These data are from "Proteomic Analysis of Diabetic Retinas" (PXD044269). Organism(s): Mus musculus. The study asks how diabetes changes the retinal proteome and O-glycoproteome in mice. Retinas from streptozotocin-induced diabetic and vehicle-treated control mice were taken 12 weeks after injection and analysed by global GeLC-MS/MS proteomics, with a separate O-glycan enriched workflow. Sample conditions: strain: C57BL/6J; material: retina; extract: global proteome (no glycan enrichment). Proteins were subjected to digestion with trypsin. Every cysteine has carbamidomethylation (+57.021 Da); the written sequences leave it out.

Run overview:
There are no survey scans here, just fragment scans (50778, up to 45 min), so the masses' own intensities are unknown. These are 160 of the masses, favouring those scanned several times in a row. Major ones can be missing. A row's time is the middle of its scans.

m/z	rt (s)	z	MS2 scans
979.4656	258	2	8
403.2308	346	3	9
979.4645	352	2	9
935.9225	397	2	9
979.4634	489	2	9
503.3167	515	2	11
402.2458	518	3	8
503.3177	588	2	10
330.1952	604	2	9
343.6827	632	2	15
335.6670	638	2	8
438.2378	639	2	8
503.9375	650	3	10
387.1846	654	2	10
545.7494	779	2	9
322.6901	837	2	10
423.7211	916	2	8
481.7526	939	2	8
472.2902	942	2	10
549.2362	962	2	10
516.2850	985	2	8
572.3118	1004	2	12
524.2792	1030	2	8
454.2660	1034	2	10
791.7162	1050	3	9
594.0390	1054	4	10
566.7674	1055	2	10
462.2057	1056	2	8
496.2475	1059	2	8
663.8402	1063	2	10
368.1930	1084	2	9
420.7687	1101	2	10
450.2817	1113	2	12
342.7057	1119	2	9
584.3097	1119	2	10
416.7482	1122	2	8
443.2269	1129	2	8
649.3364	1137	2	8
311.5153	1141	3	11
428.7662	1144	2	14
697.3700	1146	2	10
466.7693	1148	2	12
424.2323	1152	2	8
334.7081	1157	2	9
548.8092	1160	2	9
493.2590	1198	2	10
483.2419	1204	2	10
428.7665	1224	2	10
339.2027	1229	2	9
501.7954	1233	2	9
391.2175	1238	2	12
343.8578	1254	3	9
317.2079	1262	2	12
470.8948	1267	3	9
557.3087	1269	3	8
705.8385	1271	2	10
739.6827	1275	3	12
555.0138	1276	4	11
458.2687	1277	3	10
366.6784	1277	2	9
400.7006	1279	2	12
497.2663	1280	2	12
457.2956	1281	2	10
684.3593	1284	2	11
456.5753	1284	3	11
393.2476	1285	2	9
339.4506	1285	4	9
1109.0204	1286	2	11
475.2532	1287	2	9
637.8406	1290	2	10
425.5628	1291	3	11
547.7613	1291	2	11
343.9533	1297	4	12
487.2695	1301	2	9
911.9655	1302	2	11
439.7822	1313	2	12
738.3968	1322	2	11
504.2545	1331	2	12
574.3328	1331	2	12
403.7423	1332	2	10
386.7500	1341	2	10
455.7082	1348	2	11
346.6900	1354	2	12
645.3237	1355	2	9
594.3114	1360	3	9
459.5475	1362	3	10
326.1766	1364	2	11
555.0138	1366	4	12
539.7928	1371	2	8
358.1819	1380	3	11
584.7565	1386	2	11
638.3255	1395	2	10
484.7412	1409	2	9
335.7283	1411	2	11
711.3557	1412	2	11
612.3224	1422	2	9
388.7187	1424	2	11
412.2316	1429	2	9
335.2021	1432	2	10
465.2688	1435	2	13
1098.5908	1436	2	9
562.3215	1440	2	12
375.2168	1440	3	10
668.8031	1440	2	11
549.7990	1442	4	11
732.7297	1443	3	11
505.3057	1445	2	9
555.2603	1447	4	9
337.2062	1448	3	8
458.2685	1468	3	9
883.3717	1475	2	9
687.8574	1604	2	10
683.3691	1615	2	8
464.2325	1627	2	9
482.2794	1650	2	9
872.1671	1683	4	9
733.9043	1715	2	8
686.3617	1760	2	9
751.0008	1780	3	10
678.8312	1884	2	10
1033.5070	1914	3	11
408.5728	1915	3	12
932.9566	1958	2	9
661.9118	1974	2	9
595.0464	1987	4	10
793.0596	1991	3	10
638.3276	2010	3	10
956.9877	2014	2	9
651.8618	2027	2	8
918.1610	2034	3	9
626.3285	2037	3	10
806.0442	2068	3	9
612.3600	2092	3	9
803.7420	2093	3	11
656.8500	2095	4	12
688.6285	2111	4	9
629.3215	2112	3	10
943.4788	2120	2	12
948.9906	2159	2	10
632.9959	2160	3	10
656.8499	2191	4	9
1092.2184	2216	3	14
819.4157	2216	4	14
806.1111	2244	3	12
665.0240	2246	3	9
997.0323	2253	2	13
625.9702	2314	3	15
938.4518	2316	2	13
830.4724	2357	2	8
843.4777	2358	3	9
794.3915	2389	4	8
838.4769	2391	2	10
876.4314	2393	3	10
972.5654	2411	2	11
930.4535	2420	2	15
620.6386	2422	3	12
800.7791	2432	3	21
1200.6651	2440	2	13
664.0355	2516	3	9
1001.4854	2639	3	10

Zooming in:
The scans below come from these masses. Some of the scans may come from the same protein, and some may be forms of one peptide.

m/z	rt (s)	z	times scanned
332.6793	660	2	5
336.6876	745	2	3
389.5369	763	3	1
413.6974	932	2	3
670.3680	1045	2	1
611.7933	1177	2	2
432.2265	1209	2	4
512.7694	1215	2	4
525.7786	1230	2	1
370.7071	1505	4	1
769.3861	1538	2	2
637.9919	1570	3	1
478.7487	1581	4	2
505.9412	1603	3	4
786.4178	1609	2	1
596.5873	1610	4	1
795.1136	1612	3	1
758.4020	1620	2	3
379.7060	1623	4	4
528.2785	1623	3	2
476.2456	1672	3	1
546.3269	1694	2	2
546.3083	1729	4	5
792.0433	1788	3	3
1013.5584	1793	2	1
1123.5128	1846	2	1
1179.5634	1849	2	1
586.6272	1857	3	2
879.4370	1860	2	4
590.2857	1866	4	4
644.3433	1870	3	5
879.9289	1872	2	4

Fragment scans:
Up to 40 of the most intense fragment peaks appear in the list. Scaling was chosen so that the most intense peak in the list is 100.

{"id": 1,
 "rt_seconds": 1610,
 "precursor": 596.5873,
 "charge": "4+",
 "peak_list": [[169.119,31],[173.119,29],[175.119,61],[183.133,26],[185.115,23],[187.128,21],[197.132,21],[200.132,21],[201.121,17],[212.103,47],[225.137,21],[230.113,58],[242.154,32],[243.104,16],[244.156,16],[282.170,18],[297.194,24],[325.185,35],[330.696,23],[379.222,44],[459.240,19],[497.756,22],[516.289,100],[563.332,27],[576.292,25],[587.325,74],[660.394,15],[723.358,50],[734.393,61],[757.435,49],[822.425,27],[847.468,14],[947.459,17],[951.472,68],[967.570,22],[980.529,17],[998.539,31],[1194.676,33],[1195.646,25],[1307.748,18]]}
Fragment assignments: 175.119 -> y1; 516.289 -> y5; 587.325 -> y6; 734.393 -> y7; 230.113 -> b3; 212.103 -> b3-H2O; 325.185 -> b4-H2O
Leading candidate: GATIPYRPKPASTPVIFAGGQVR [strong]
From: Pcbp3 protein (Pcbp3, Q8CFQ6)

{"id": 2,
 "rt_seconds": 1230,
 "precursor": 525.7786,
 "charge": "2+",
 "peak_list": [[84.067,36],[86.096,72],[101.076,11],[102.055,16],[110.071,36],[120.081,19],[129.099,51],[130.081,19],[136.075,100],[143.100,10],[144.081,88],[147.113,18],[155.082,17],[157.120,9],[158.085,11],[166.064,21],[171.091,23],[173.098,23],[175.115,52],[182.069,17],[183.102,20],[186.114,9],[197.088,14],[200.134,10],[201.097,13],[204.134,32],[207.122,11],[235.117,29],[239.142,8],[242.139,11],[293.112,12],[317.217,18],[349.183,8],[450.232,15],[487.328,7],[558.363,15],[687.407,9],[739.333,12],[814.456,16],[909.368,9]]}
Fragment assignments: 147.113 -> y1; 204.134 -> y2; 317.217 -> y3; 487.328 -> y5; 558.363 -> y6; 687.407 -> y7; 102.055 -> a1; 86.096 -> Imm-L/I; 136.075 -> Imm-Y
Leading candidate: EAYEAGLIGK [very strong]
From: NADH dehydrogenase [ubiquinone] flavoprotein 1, mitochondrial (Ndufv1, Q91YT0)

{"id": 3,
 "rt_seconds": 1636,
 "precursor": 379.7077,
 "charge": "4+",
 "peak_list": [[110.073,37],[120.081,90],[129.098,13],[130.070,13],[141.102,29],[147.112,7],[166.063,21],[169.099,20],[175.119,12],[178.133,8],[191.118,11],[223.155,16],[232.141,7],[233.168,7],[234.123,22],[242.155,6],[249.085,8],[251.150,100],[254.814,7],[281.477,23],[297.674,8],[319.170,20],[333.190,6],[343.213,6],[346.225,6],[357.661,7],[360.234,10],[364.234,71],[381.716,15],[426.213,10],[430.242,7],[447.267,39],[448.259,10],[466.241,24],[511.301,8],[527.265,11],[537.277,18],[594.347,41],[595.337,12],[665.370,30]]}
Fragment assignments: 147.112 -> y1; 360.234 -> y3; 447.267 -> y4; 297.674 -> y5(2+); 665.370 -> y6; 333.190 -> y6(2+); 381.716 -> y7(2+); 254.814 -> y7(3+); 251.150 -> b2; 364.234 -> b3; 511.301 -> b4; 343.213 -> y3-NH3; 430.242 -> y4-NH3; 346.225 -> b3-H2O; 223.155 -> a2; 141.102 -> internal PA-CO; 169.099 -> internal PA; 527.265 -> internal HLFE; 110.073 -> Imm-H; 120.081 -> Imm-F
Leading candidate: LHLFENPAFSGRK [very strong]
From: Beta-crystallin B3 (Crybb3, Q9JJU9)

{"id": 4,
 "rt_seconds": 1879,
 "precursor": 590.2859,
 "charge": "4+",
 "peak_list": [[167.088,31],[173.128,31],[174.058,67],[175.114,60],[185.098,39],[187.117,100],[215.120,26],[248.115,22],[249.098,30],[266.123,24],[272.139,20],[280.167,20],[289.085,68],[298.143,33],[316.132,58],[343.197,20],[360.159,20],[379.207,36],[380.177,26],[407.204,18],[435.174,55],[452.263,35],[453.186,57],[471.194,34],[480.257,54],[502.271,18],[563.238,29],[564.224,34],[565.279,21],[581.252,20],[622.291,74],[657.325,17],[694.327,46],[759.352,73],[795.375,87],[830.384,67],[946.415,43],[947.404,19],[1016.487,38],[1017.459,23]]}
Fragment assignments: 565.279 -> y4; 622.291 -> y5; 759.352 -> y6; 380.177 -> y6(2+); 830.384 -> y7; 1016.487 -> y8; 657.325 -> y11(2+); 502.271 -> b4; 946.415 -> b8; 272.139 -> y2-H2O; 266.123 -> internal AHG
Leading candidate: KMEIVDDDVPSLWAHGFQDR [strong]
From: Beta-crystallin B3 (Crybb3, Q9JJU9)

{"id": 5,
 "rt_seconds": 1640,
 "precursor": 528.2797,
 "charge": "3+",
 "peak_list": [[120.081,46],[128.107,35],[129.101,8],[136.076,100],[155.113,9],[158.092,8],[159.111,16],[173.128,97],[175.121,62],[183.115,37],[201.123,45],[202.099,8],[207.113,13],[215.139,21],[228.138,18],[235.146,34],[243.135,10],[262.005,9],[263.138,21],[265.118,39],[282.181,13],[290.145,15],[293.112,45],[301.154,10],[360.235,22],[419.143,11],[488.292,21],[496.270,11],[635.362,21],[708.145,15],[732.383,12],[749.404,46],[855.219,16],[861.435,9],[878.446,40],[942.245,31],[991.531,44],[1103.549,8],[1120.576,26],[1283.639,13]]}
Fragment assignments: 175.121 -> y1; 360.235 -> y3; 488.292 -> y4; 635.362 -> y5; 749.404 -> y6; 878.446 -> y7; 991.531 -> y8; 496.270 -> y8(2+); 1120.576 -> y9; 1283.639 -> y10; 201.123 -> b2; 158.092 -> y1-NH3; 732.383 -> y6-NH3; 1103.549 -> y9-NH3; 183.115 -> b2-H2O; 282.181 -> b3-H2O; 173.128 -> a2; 215.139 -> internal EL-CO; 235.146 -> internal VY-CO; 243.135 -> internal EL; 263.138 -> internal VY; 265.118 -> internal YE-CO; 293.112 -> internal YE; 120.081 -> Imm-F; 136.076 -> Imm-Y
Leading candidate: VTVYELENFQGKR [very strong]
From: Beta-crystallin B3 (Crybb3, Q9JJU9)

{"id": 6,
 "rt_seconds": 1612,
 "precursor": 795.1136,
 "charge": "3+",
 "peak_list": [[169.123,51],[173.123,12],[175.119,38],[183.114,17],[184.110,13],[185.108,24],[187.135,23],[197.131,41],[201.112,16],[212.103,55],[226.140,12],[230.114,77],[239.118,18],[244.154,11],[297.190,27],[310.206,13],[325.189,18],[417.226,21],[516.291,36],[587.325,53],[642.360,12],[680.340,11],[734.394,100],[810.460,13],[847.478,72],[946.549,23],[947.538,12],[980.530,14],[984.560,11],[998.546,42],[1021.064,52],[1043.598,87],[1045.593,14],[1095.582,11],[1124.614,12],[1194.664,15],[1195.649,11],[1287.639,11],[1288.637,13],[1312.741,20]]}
The same neutral mass as scan 1, in a different charge state and at about the same time. The peaks in common include scan 1's b3, y1, y5, y6 and y7.
Fragment assignments: 175.119 -> y1; 516.291 -> y5; 587.325 -> y6; 734.394 -> y7; 847.478 -> y8; 946.549 -> y9; 1043.598 -> y10; 1021.064 -> y19(2+); 230.114 -> b3; 984.560 -> b9; 212.103 -> b3-H2O; 325.189 -> b4-H2O; 297.190 -> internal KPA; 417.226 -> internal PYR
Leading candidate: GATIPYRPKPASTPVIFAGGQVR [strong]
From: Pcbp3 protein (Pcbp3, Q8CFQ6)

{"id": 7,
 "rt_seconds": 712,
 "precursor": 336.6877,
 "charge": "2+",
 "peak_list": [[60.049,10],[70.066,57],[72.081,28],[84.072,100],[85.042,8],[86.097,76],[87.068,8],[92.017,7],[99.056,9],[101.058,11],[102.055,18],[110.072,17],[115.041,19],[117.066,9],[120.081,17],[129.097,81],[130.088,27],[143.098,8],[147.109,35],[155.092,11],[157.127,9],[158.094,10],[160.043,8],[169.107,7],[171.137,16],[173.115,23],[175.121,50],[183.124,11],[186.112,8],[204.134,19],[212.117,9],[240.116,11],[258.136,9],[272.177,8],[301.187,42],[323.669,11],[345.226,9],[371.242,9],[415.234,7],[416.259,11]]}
Fragment assignments: 204.134 -> y2; 301.187 -> y3; 415.234 -> y4; 130.088 -> y1-NH3; 117.066 -> a2; 70.066 -> Imm-P; 86.097 -> Imm-L/I
Leading candidate: GSLNPGK [strong]
From: Hexokinase-1 (Hk1, P17710) (or a close relative)

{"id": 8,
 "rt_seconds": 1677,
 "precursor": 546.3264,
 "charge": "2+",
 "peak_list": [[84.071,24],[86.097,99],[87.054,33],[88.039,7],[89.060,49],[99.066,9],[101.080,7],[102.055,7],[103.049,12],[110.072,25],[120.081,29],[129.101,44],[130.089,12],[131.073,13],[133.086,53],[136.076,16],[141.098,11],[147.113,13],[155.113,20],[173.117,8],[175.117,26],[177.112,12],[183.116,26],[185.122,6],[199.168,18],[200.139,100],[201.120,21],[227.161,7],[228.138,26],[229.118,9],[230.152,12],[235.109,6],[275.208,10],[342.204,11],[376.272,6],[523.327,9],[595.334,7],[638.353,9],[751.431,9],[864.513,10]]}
Fragment assignments: 147.113 -> y1; 275.208 -> y2; 523.327 -> y4; 638.353 -> y5; 751.431 -> y6; 864.513 -> y7; 228.138 -> b2; 129.101 -> y1-H2O; 130.089 -> y1-NH3; 87.054 -> a1; 200.139 -> a2; 229.118 -> internal ID; 230.152 -> internal TK; 342.204 -> internal LID; 86.097 -> Imm-L/I; 88.039 -> Imm-D; 120.081 -> Imm-F
Leading candidate: NILIDFTKK [very strong]
From: Hexokinase-1 (Hk1, P17710)

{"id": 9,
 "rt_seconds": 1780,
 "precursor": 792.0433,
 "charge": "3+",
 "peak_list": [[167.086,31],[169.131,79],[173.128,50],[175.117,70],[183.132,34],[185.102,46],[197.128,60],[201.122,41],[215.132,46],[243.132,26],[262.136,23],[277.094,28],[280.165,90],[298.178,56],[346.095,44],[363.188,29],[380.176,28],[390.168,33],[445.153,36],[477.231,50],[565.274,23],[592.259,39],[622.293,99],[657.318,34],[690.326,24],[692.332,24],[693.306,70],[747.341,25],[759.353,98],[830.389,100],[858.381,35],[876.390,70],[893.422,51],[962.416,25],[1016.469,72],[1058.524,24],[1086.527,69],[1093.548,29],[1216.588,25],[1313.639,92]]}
Compared with scan 4, this peptide measures about 15.99 Da heavier. The peaks in common include that scan's y4, y5, y6, y6(2+), y7, y8 and y11(2+). Shifted by that mass: that scan's b8 to 962.416.
Fragment assignments: 175.117 -> y1; 565.274 -> y4; 622.293 -> y5; 759.353 -> y6; 380.176 -> y6(2+); 830.389 -> y7; 1016.469 -> y8; 1216.588 -> y10; 1313.639 -> y11; 657.318 -> y11(2+); 962.416 -> b8; 280.165 -> internal PSL-H2O; 298.178 -> internal PSL; 390.168 -> internal M(+15.99)EI; 445.153 -> internal VDDD
Leading candidate: KM(+15.99)EIVDDDVPSLWAHGFQDR [strong]
From: Beta-crystallin B3 (Crybb3, Q9JJU9)
Likely interfering peptide: EIYFHGEPIPVTVTVTNNTDK (3+, m/z 792.07): 243.132 -> b2; 363.188 -> y3; 477.231 -> y4; 690.326 -> b5; 747.341 -> b6; 876.390 -> b7; 1086.527 -> b9

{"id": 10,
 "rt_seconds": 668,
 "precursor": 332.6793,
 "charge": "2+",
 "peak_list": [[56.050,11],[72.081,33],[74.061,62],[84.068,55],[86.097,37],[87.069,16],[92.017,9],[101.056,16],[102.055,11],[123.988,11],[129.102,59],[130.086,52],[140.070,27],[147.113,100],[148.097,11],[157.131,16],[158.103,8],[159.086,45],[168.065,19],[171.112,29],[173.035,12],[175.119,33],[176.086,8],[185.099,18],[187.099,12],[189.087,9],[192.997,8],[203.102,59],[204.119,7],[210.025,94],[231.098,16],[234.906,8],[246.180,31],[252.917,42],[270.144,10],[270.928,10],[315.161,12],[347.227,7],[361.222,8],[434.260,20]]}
Fragment assignments: no assignments
Leading candidate: not identified

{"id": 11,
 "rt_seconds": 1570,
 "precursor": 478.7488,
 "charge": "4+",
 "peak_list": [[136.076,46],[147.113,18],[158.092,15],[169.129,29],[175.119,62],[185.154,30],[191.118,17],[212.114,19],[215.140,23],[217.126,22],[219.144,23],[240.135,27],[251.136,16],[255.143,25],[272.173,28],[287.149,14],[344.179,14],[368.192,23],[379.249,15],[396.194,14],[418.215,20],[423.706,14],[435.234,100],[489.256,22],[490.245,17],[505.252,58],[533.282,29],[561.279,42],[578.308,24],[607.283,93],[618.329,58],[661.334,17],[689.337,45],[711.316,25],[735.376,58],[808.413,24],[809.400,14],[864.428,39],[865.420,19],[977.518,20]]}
Fragment assignments: 175.119 -> y1; 272.173 -> y2; 435.234 -> y3; 607.283 -> y5; 735.376 -> y6; 368.192 -> y6(2+); 864.428 -> y7; 489.256 -> y8(2+); 561.279 -> b5; 689.337 -> b6; 158.092 -> y1-NH3; 255.143 -> y2-NH3; 423.706 -> y7-H2O(2+); 191.118 -> a2; 533.282 -> a5; 490.245 -> internal FRGE; 136.076 -> Imm-Y
Leading candidate: AFRGEQFVLEKGDYPR [very strong]
From: Beta-crystallin B3 (Crybb3, Q9JJU9)

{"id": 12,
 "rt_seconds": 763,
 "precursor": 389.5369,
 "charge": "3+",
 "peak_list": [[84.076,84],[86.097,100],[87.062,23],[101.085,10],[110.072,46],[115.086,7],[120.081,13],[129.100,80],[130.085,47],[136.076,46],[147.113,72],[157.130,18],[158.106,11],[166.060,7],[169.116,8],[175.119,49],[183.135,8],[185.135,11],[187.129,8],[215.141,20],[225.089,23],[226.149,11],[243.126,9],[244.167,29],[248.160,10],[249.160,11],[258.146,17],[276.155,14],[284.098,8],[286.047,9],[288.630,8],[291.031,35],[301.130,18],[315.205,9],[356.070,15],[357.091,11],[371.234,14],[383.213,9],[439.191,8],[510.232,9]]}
Fragment assignments: 147.113 -> y1; 244.167 -> y2; 315.205 -> y3; 158.106 -> y3(2+); 130.085 -> y1-NH3; 249.160 -> a2; 439.191 -> internal SHVD; 86.097 -> Imm-L/I; 110.072 -> Imm-H; 136.076 -> Imm-Y
Leading candidate: IYHSHVDAPK [strong]
From: Ceruloplasmin (Cp, Q61147)

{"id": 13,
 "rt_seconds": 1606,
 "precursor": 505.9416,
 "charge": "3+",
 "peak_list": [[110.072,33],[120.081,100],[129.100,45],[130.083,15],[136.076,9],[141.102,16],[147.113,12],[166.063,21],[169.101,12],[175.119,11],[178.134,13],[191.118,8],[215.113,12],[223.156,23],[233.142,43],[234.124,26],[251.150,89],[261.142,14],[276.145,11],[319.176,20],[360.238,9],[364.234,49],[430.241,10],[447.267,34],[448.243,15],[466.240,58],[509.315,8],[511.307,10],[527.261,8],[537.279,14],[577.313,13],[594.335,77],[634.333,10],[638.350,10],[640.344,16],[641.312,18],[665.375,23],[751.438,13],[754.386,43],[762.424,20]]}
The same neutral mass as scan 3, in a different charge state and at about the same time. Recurring here: that scan's b2, b3, b4, y1, y3, y4 and y6.
Fragment assignments: 147.113 -> y1; 360.238 -> y3; 447.267 -> y4; 594.335 -> y5; 665.375 -> y6; 762.424 -> y7; 251.150 -> b2; 364.234 -> b3; 511.307 -> b4; 640.344 -> b5; 754.386 -> b6; 430.241 -> y4-NH3; 577.313 -> y5-NH3; 233.142 -> b2-H2O; 223.156 -> a2; 527.261 -> internal HLFE; 110.072 -> Imm-H; 120.081 -> Imm-F
Leading candidate: LHLFENPAFSGRK [very strong]
From: Beta-crystallin B3 (Crybb3, Q9JJU9)

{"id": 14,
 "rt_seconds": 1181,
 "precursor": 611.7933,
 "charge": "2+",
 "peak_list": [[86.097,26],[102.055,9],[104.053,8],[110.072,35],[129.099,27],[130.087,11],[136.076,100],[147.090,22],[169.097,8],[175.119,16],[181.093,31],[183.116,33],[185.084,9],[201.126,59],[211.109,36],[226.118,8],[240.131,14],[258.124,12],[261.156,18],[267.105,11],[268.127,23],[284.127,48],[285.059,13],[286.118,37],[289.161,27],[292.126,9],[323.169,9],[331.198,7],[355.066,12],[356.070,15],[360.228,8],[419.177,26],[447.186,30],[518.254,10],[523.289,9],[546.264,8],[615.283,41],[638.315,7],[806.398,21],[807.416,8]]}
Fragment assignments: 261.156 -> y2; 360.228 -> y3; 523.289 -> y4; 638.315 -> y5; 806.398 -> y7; 130.087 -> y1-NH3; 211.109 -> b2-H2O; 268.127 -> b3-H2O; 102.055 -> a1; 201.126 -> a2; 447.186 -> internal PADY; 104.053 -> Imm-M; 136.076 -> Imm-Y
Leading candidate: EVGMPADYVNK [very strong]
From: Cullin-5 (Cul5, Q9D5V5)

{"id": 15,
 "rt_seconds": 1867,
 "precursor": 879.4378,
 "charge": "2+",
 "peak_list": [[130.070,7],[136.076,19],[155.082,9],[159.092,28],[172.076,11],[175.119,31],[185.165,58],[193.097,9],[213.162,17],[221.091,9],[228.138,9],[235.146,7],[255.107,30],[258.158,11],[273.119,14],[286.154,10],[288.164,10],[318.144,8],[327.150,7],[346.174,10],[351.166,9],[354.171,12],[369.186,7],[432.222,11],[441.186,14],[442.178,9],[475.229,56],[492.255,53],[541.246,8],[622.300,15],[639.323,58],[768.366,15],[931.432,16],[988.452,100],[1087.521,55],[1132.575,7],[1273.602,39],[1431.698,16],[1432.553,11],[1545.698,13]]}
Fragment assignments: 175.119 -> y1; 492.255 -> y4; 639.323 -> y5; 768.366 -> y6; 931.432 -> y7; 988.452 -> y8; 1087.521 -> y9; 1273.602 -> y10; 1545.698 -> y13; 213.162 -> b2; 475.229 -> y4-NH3; 622.300 -> y5-NH3; 185.165 -> a2; 155.082 -> internal PG; 193.097 -> internal GY-CO; 221.091 -> internal GY; 255.107 -> internal NGT-H2O; 258.158 -> internal WV-CO; 273.119 -> internal NGT; 286.154 -> internal WV; 318.144 -> internal PGY; 136.076 -> Imm-Y; 159.092 -> Imm-W
Leading candidate: VINGTWVGYEFPGYR [very strong]
From: Beta-crystallin B3 (Crybb3, Q9JJU9)

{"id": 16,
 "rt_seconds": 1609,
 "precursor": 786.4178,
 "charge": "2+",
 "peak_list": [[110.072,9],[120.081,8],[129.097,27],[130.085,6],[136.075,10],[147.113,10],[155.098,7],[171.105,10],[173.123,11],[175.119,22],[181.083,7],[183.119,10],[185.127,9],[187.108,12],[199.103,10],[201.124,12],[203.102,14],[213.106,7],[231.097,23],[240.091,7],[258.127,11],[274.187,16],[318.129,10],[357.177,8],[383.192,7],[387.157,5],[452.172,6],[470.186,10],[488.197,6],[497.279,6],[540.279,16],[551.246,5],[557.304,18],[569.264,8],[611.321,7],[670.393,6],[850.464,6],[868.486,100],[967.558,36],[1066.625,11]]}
Fragment assignments: 175.119 -> y1; 274.187 -> y2; 557.304 -> y5; 670.393 -> y6; 868.486 -> y8; 967.558 -> y9; 1066.625 -> y10; 231.097 -> b2; 318.129 -> b3; 540.279 -> y5-NH3; 488.197 -> b5-H2O; 203.102 -> a2; 201.124 -> internal TV; 383.192 -> internal PGEV
Leading candidate: TESSTVVPTLPGEVR [very strong]
From: Ceruloplasmin (Cp, Q61147)

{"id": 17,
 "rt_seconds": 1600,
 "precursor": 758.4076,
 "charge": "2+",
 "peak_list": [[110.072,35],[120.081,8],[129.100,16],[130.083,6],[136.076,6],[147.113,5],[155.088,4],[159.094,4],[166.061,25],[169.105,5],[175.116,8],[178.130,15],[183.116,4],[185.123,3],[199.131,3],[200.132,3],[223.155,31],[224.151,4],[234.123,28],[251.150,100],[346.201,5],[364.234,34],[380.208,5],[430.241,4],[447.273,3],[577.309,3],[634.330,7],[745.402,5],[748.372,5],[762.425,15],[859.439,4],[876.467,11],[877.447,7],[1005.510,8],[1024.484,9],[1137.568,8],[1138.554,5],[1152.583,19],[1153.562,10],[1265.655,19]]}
Same neutral mass as scan 3, in a different charge state. Shared peaks include that scan's b2, b3 and y1.
Fragment assignments: 147.113 -> y1; 762.425 -> y7; 876.467 -> y8; 1005.510 -> y9; 1152.583 -> y10; 1265.655 -> y11; 251.150 -> b2; 364.234 -> b3; 430.241 -> y4-NH3; 577.309 -> y5-NH3; 745.402 -> y7-NH3; 859.439 -> y8-NH3; 223.155 -> a2; 110.072 -> Imm-H; 120.081 -> Imm-F
Leading candidate: LHLFENPAFSGRK [very strong]
From: Beta-crystallin B3 (Crybb3, Q9JJU9)

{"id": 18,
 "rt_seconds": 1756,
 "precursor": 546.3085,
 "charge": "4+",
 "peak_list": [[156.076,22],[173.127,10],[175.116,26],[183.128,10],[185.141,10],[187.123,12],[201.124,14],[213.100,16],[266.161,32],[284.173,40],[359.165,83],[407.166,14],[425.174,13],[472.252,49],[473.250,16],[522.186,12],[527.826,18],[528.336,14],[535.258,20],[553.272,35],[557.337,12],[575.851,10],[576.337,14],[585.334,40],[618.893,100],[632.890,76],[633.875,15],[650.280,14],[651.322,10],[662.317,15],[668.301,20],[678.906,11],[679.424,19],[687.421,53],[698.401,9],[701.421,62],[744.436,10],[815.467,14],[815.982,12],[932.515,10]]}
Fragment assignments: 284.173 -> y2; 553.272 -> y5; 668.301 -> y6; 359.165 -> b3; 472.252 -> b4; 585.334 -> b5; 527.826 -> b9(2+); 576.337 -> b10(2+); 632.890 -> b11(2+); 701.421 -> b12(2+); 815.467 -> b14(2+); 266.161 -> y2-H2O; 535.258 -> y5-H2O; 650.280 -> y6-H2O; 557.337 -> a5; 173.127 -> internal LS-CO; 201.124 -> internal LS; 407.166 -> internal GPDH
Leading candidate: RSDILLSLRPLHIDGPDHK [very strong]
From: Beta-crystallin B3 (Crybb3, Q9JJU9)

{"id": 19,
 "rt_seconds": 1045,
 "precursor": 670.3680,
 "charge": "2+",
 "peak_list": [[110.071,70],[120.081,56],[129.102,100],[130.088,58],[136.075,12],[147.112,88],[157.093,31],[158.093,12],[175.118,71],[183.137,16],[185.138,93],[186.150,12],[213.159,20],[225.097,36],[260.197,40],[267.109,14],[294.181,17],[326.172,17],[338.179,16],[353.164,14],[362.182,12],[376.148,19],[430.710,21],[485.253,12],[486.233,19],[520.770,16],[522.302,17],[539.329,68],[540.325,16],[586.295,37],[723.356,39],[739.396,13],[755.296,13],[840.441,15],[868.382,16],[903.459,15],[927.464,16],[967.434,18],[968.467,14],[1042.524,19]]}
Fragment assignments: 147.112 -> y1; 260.197 -> y2; 520.770 -> y9(2+); 213.159 -> b2; 129.102 -> y1-H2O; 130.088 -> y1-NH3; 338.179 -> internal LSH; 110.071 -> Imm-H
Leading candidate: VLSHQDDTALLK [strong]
From: Cullin-5 (Cul5, Q9D5V5)

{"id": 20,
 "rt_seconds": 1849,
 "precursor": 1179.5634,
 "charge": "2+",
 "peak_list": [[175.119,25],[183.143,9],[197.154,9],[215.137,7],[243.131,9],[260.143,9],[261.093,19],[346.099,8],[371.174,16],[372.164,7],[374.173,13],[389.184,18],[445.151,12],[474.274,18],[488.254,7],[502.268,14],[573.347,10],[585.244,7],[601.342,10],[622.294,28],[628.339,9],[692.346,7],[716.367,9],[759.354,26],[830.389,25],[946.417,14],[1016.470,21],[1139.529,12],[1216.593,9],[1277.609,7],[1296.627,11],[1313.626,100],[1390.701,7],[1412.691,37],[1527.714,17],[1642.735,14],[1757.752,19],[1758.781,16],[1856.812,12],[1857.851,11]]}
Same neutral mass as scan 4, in a different charge state and at about the same time. Recurring here: scan 4's b4, b8, y5, y6, y7 and y8.
Fragment assignments: 175.119 -> y1; 622.294 -> y5; 759.354 -> y6; 830.389 -> y7; 1016.470 -> y8; 1216.593 -> y10; 1313.626 -> y11; 260.143 -> b2; 389.184 -> b3; 502.268 -> b4; 601.342 -> b5; 716.367 -> b6; 946.417 -> b8; 371.174 -> b3-H2O; 474.274 -> a4; 374.173 -> internal MEI
Leading candidate: KMEIVDDDVPSLWAHGFQDR [very strong]
From: Beta-crystallin B3 (Crybb3, Q9JJU9)

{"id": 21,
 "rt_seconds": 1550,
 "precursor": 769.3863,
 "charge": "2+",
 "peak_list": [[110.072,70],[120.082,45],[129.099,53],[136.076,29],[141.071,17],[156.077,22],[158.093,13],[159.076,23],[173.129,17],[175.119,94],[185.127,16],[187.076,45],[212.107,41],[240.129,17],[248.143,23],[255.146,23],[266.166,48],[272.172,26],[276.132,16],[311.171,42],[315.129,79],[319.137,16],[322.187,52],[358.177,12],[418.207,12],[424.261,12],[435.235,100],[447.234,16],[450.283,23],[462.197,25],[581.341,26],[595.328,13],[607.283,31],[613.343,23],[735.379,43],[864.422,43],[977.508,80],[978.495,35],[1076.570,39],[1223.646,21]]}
Against scan 11, the neutral mass is about 374.21 Da lighter. Recurring here: that scan's y1, y2, y3, y5, y6 and y7. Shifted by that mass: that scan's b6 to 315.129 (b3 here).
Fragment assignments: 175.119 -> y1; 272.172 -> y2; 435.235 -> y3; 607.283 -> y5; 735.379 -> y6; 864.422 -> y7; 977.508 -> y8; 1076.570 -> y9; 1223.646 -> y10; 315.129 -> b3; 462.197 -> b4; 158.093 -> y1-NH3; 255.146 -> y2-NH3; 418.207 -> y3-NH3; 159.076 -> a2; 276.132 -> internal QF; 120.082 -> Imm-F; 136.076 -> Imm-Y
Leading candidate: GEQFVLEKGDYPR [very strong]
From: Beta-crystallin B3 (Crybb3, Q9JJU9)

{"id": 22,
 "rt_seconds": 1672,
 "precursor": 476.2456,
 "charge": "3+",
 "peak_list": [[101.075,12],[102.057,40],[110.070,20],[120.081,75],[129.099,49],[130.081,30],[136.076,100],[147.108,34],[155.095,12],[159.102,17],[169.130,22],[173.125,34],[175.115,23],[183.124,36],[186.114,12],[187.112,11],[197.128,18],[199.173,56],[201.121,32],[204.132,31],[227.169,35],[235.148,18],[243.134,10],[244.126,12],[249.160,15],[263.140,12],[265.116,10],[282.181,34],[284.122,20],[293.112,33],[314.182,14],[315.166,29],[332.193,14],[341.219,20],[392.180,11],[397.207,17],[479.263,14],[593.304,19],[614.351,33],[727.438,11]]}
Relative to scan 5, the neutral mass is about 156.10 Da lighter. The peaks in common include scan 5's b2. Shifted by that mass: that scan's y3 to 204.132 (y2 here), y4 to 332.193 (y3 here), y5 to 479.263 (y4 here), y6 to 593.304 (y5 here).
Fragment assignments: 204.132 -> y2; 332.193 -> y3; 479.263 -> y4; 593.304 -> y5; 201.121 -> b2; 314.182 -> y3-H2O; 315.166 -> y3-NH3; 282.181 -> b3-H2O; 173.125 -> a2; 392.180 -> internal VYE; 120.081 -> Imm-F; 136.076 -> Imm-Y
Leading candidate: VTVYELENFQGK [strong]
From: Beta-crystallin B3 (Crybb3, Q9JJU9)

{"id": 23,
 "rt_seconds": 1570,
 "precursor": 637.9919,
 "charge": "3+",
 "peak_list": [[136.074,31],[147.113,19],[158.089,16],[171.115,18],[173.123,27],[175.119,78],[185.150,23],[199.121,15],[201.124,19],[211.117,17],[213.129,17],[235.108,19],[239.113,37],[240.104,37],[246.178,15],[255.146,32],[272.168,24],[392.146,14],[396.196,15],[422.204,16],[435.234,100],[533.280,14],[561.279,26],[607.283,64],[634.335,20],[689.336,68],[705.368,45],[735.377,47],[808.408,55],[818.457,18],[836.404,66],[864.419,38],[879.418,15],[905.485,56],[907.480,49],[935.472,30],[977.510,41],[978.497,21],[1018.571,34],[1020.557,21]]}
The same neutral mass as scan 11, in a different charge state and at about the same time. The peaks in common include scan 11's b5, b6, y1, y3, y5, y6 and y7.
Fragment assignments: 175.119 -> y1; 435.234 -> y3; 607.283 -> y5; 735.377 -> y6; 864.419 -> y7; 977.510 -> y8; 561.279 -> b5; 689.336 -> b6; 836.404 -> b7; 935.472 -> b8; 255.146 -> y2-NH3; 533.280 -> a5; 808.408 -> a7; 907.480 -> a8; 136.074 -> Imm-Y
Leading candidate: AFRGEQFVLEKGDYPR [strong]
From: Beta-crystallin B3 (Crybb3, Q9JJU9)

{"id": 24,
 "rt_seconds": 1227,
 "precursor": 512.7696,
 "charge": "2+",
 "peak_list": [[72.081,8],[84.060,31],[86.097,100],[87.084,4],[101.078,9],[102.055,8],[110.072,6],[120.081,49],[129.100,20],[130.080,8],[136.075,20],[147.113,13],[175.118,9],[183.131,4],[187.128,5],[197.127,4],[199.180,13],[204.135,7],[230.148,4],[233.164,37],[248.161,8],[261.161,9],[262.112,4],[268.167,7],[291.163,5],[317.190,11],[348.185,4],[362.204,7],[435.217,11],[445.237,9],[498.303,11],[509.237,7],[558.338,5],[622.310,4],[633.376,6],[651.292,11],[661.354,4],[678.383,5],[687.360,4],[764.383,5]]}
Fragment assignments: 147.113 -> y1; 204.135 -> y2; 291.163 -> y3; 348.185 -> y4; 435.217 -> y5; 651.292 -> y7; 764.383 -> y8; 261.161 -> b2; 233.164 -> a2; 86.097 -> Imm-L/I; 102.055 -> Imm-E; 120.081 -> Imm-F
Leading candidate: FLLSESGSGK [very strong]
From: Hexokinase-1 (Hk1, P17710)

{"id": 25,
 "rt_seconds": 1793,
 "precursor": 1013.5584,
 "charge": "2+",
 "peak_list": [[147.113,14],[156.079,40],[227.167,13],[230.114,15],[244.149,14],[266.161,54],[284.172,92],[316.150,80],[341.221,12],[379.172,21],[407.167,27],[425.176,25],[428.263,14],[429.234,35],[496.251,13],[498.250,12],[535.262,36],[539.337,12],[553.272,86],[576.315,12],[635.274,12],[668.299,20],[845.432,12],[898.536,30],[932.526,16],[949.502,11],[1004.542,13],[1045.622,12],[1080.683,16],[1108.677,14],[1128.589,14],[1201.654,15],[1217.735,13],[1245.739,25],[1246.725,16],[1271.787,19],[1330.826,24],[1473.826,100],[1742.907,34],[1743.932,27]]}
Against scan 18, the neutral mass is about 156.10 Da lighter. Shared peaks include scan 18's y2, y5 and y6. Shifted by that mass: scan 18's b4 to 316.150 (b3 here), b5 to 429.234 (b4 here).
Fragment assignments: 147.113 -> y1; 284.172 -> y2; 496.251 -> y4; 553.272 -> y5; 668.299 -> y6; 1128.589 -> y10; 316.150 -> b3; 429.234 -> b4; 898.536 -> b8; 1108.677 -> b10; 1245.739 -> b11; 266.161 -> y2-H2O; 535.262 -> y5-H2O; 1080.683 -> a10; 1217.735 -> a11; 407.167 -> internal GPDH; 576.315 -> internal PLHID
Leading candidate: SDILLSLRPLHIDGPDHK [very strong]
From: Beta-crystallin B3 (Crybb3, Q9JJU9)

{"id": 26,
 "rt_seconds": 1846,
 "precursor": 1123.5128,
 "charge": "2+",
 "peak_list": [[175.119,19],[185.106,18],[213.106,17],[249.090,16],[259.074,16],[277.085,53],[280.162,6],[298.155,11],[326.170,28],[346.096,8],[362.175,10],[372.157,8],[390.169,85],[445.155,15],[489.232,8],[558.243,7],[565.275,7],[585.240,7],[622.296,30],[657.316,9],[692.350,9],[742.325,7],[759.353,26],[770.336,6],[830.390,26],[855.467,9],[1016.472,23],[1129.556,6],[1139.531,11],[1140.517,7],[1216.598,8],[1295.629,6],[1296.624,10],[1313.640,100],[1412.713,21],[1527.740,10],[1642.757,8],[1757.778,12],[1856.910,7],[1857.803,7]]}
Compared with scan 9, this peptide measures about 128.10 Da lighter. Recurring here: scan 9's y4, y5, y6, y7, y8, y10, y11 and y11(2+).
Fragment assignments: 175.119 -> y1; 565.275 -> y4; 622.296 -> y5; 759.353 -> y6; 830.390 -> y7; 1016.472 -> y8; 1129.556 -> y9; 1216.598 -> y10; 1313.640 -> y11; 657.316 -> y11(2+); 1412.713 -> y12; 1527.740 -> y13; 1642.757 -> y14; 1757.778 -> y15; 277.085 -> b2; 390.169 -> b3; 489.232 -> b4; 742.325 -> y6-NH3; 1295.629 -> y11-H2O; 1296.624 -> y11-NH3; 259.074 -> b2-H2O; 326.170 -> b3-CH4SO; 372.157 -> b3-H2O; 249.090 -> a2; 362.175 -> a3; 445.155 -> internal VDDD; 692.350 -> internal PSLWAH
Leading candidate: M(+15.99)EIVDDDVPSLWAHGFQDR [very strong]
From: Beta-crystallin B3 (Crybb3, Q9JJU9)

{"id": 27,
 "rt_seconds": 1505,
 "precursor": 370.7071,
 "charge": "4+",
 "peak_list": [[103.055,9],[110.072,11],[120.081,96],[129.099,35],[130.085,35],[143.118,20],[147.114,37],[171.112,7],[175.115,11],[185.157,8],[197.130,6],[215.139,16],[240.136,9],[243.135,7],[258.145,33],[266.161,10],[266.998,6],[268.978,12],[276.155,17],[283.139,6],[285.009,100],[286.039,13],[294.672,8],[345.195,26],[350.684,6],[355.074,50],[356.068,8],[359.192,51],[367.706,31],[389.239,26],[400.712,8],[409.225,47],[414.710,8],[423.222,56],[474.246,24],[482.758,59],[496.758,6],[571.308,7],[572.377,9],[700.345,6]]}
Fragment assignments: 147.114 -> y1; 276.155 -> y2; 389.239 -> y3; 266.161 -> b4(2+); 294.672 -> b5(2+); 359.192 -> b6(2+); 423.222 -> b7(2+); 496.758 -> b8(2+); 130.085 -> y1-NH3; 258.145 -> y2-H2O; 571.308 -> b5-NH3; 700.345 -> b6-NH3; 414.710 -> b7-NH3(2+); 215.139 -> internal LE-CO; 243.135 -> internal LE; 120.081 -> Imm-F
Leading candidate: RAFRGEQFVLEK [very strong]
From: Beta-crystallin B3 (Crybb3, Q9JJU9)

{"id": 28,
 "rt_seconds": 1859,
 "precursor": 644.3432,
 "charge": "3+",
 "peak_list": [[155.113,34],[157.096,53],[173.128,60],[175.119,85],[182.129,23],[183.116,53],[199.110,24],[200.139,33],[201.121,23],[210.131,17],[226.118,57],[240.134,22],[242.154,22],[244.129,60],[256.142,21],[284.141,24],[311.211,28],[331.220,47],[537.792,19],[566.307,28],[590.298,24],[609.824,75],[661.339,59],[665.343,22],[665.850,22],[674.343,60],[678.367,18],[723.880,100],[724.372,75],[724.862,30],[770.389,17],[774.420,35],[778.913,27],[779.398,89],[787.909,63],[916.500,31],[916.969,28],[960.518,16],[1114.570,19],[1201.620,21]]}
Fragment assignments: 175.119 -> y1; 331.220 -> y2; 678.367 -> y5; 537.792 -> y8(2+); 566.307 -> y9(2+); 609.824 -> y10(2+); 674.343 -> y11(2+); 723.880 -> y12(2+); 787.909 -> y13(2+); 157.096 -> b2; 244.129 -> b3; 590.298 -> y4-NH3; 661.339 -> y5-NH3; 774.420 -> y6-NH3; 1114.570 -> y9-NH3; 1201.620 -> y10-NH3; 665.343 -> y11-H2O(2+); 779.398 -> y13-NH3(2+); 226.118 -> b3-H2O; 173.128 -> internal SI-CO; 201.121 -> internal SI; 256.142 -> internal PW-CO; 284.141 -> internal PW; 665.850 -> y11-H2O(2+) M+1
Leading candidate: VGSIQVESGPWLAFERR [very strong]
From: Beta-crystallin B3 (Crybb3, Q9JJU9)

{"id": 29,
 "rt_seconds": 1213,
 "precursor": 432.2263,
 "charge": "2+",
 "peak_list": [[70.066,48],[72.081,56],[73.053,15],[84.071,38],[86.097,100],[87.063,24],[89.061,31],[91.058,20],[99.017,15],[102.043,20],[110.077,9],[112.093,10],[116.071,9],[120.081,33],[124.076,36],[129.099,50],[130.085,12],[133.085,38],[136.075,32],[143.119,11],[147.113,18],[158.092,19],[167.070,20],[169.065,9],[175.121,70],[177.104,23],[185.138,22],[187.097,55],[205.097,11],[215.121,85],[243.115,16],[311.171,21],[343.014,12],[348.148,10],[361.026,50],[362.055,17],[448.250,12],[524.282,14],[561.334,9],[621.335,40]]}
Fragment assignments: no assignments
Leading candidate: no peptide assigned

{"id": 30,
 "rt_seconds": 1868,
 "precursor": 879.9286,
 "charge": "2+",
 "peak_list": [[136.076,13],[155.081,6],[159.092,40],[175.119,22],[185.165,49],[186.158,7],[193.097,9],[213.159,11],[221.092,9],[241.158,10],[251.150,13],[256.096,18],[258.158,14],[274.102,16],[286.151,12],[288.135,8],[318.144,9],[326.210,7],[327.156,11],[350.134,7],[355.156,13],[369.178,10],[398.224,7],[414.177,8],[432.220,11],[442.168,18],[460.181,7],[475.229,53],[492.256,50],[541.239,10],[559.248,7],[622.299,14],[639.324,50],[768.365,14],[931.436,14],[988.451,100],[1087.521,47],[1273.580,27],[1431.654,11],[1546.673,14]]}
Compared with scan 15, this peptide measures about 0.98 Da heavier. The peaks in common include scan 15's b2, y1, y4, y5, y6, y7, y8 and y9.
Fragment assignments: 175.119 -> y1; 492.256 -> y4; 639.324 -> y5; 768.365 -> y6; 931.436 -> y7; 988.451 -> y8; 1087.521 -> y9; 1431.654 -> y12; 213.159 -> b2; 475.229 -> y4-NH3; 622.299 -> y5-NH3; 185.165 -> a2; 155.081 -> internal PG; 193.097 -> internal GY-CO; 221.092 -> internal GY; 274.102 -> internal N(+0.98)GT; 288.135 -> internal TW; 318.144 -> internal PGY; 350.134 -> internal GYE; 460.181 -> internal N(+0.98)GTW; 136.076 -> Imm-Y; 159.092 -> Imm-W
Leading candidate: VIN(+0.98)GTWVGYEFPGYR [very strong]
From: Beta-crystallin B3 (Crybb3, Q9JJU9)

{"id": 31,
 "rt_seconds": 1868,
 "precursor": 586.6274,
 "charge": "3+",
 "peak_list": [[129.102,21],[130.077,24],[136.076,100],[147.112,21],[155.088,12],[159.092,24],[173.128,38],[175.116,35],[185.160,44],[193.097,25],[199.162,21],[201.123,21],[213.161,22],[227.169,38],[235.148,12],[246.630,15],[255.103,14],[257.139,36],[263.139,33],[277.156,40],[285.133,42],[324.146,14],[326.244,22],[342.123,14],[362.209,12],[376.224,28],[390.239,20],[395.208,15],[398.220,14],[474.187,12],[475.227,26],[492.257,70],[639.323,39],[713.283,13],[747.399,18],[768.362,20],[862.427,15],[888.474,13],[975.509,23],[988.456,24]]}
The same neutral mass as scan 15, in a different charge state and at about the same time. The peaks in common include that scan's b2, y1, y4, y5, y6 and y8.
Fragment assignments: 175.116 -> y1; 395.208 -> y3; 492.257 -> y4; 246.630 -> y4(2+); 639.323 -> y5; 768.362 -> y6; 988.456 -> y8; 213.161 -> b2; 475.227 -> y4-NH3; 136.076 -> Imm-Y; 159.092 -> Imm-W
Leading candidate: VINGTWVGYEFPGYR [very strong]
From: Beta-crystallin B3 (Crybb3, Q9JJU9)

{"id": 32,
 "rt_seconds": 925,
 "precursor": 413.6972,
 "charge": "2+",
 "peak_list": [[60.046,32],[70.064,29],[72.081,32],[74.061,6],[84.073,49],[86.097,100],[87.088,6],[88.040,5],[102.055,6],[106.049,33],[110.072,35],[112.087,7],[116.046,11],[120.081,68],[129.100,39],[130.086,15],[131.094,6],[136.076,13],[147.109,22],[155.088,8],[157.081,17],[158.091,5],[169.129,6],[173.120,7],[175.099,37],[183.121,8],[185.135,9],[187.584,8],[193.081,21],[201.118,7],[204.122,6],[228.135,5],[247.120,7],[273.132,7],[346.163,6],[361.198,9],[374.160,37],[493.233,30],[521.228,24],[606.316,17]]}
Fragment assignments: 106.049 -> y1; 193.081 -> y2; 374.160 -> b3; 521.228 -> b4; 88.040 -> y1-H2O; 346.163 -> a3; 493.233 -> a4; 60.046 -> Imm-S; 86.097 -> Imm-L/I; 112.087 -> Imm-R-NH3; 120.081 -> Imm-F
Leading candidate: RGCFLSS [very strong]
From: Beta-crystallin B3 (Crybb3, Q9JJU9) (or a close relative)

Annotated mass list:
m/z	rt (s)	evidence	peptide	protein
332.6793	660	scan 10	not assigned	-
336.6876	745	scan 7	GSLNPGK	Hk1 (or a close relative)
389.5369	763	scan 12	IYHSHVDAPK	Cp
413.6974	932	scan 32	RGCFLSS	Crybb3 (or a close relative)
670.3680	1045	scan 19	VLSHQDDTALLK	Cul5
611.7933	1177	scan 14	EVGMPADYVNK	Cul5
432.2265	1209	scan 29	not assigned	-
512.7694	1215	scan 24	FLLSESGSGK	Hk1
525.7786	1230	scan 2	EAYEAGLIGK	Ndufv1
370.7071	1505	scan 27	RAFRGEQFVLEK	Crybb3
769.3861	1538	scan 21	GEQFVLEKGDYPR	Crybb3
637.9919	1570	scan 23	AFRGEQFVLEKGDYPR	Crybb3
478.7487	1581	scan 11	AFRGEQFVLEKGDYPR	Crybb3
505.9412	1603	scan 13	LHLFENPAFSGRK	Crybb3
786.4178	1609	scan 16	TESSTVVPTLPGEVR	Cp
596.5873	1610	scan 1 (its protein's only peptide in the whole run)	GATIPYRPKPASTPVIFAGGQVR	Pcbp3 (rests on one peptide)
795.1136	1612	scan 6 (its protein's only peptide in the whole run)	GATIPYRPKPASTPVIFAGGQVR	Pcbp3 (rests on one peptide)
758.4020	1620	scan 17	LHLFENPAFSGRK	Crybb3
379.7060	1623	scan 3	LHLFENPAFSGRK	Crybb3
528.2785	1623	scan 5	VTVYELENFQGKR	Crybb3
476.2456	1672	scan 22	VTVYELENFQGK	Crybb3
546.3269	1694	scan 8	NILIDFTKK	Hk1
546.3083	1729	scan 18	RSDILLSLRPLHIDGPDHK	Crybb3
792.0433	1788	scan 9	KM(+15.99)EIVDDDVPSLWAHGFQDR	Crybb3
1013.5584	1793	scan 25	SDILLSLRPLHIDGPDHK	Crybb3
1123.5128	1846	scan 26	M(+15.99)EIVDDDVPSLWAHGFQDR	Crybb3
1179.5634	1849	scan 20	KMEIVDDDVPSLWAHGFQDR	Crybb3
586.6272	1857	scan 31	VINGTWVGYEFPGYR	Crybb3
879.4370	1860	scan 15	VINGTWVGYEFPGYR	Crybb3
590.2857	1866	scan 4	KMEIVDDDVPSLWAHGFQDR	Crybb3
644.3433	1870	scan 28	VGSIQVESGPWLAFERR	Crybb3
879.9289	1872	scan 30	VIN(+0.98)GTWVGYEFPGYR	Crybb3

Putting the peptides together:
- Scans 3, 4, 5, 9, 11, 13, 15, 17, 18, 20, 21, 22, 23, 25, 26, 27, 28, 30, 31 and 32: 13 peptides of Beta-crystallin B3 (Crybb3, Q9JJU9). These scans cover residues 26-38, 56-88, 97-147, 153-167 and 205-211 of its 211 residues. 1 of the peptides could also come from a close relative.
- Scans 7, 8 and 24: 3 peptides of Hexokinase-1 (Hk1, P17710). These scans cover residues 340-346, 498-507 and 812-820 of its 974 residues. 1 of the peptides could also come from a close relative.
- Scans 12 and 16: 2 peptides of Ceruloplasmin (Cp, Q61147). These scans cover residues 177-186 and 836-850 of its 1061 residues.
- Scans 14 and 19: 2 peptides of Cullin-5 (Cul5, Q9D5V5). These scans cover residues 80-91 and 482-492 of its 780 residues.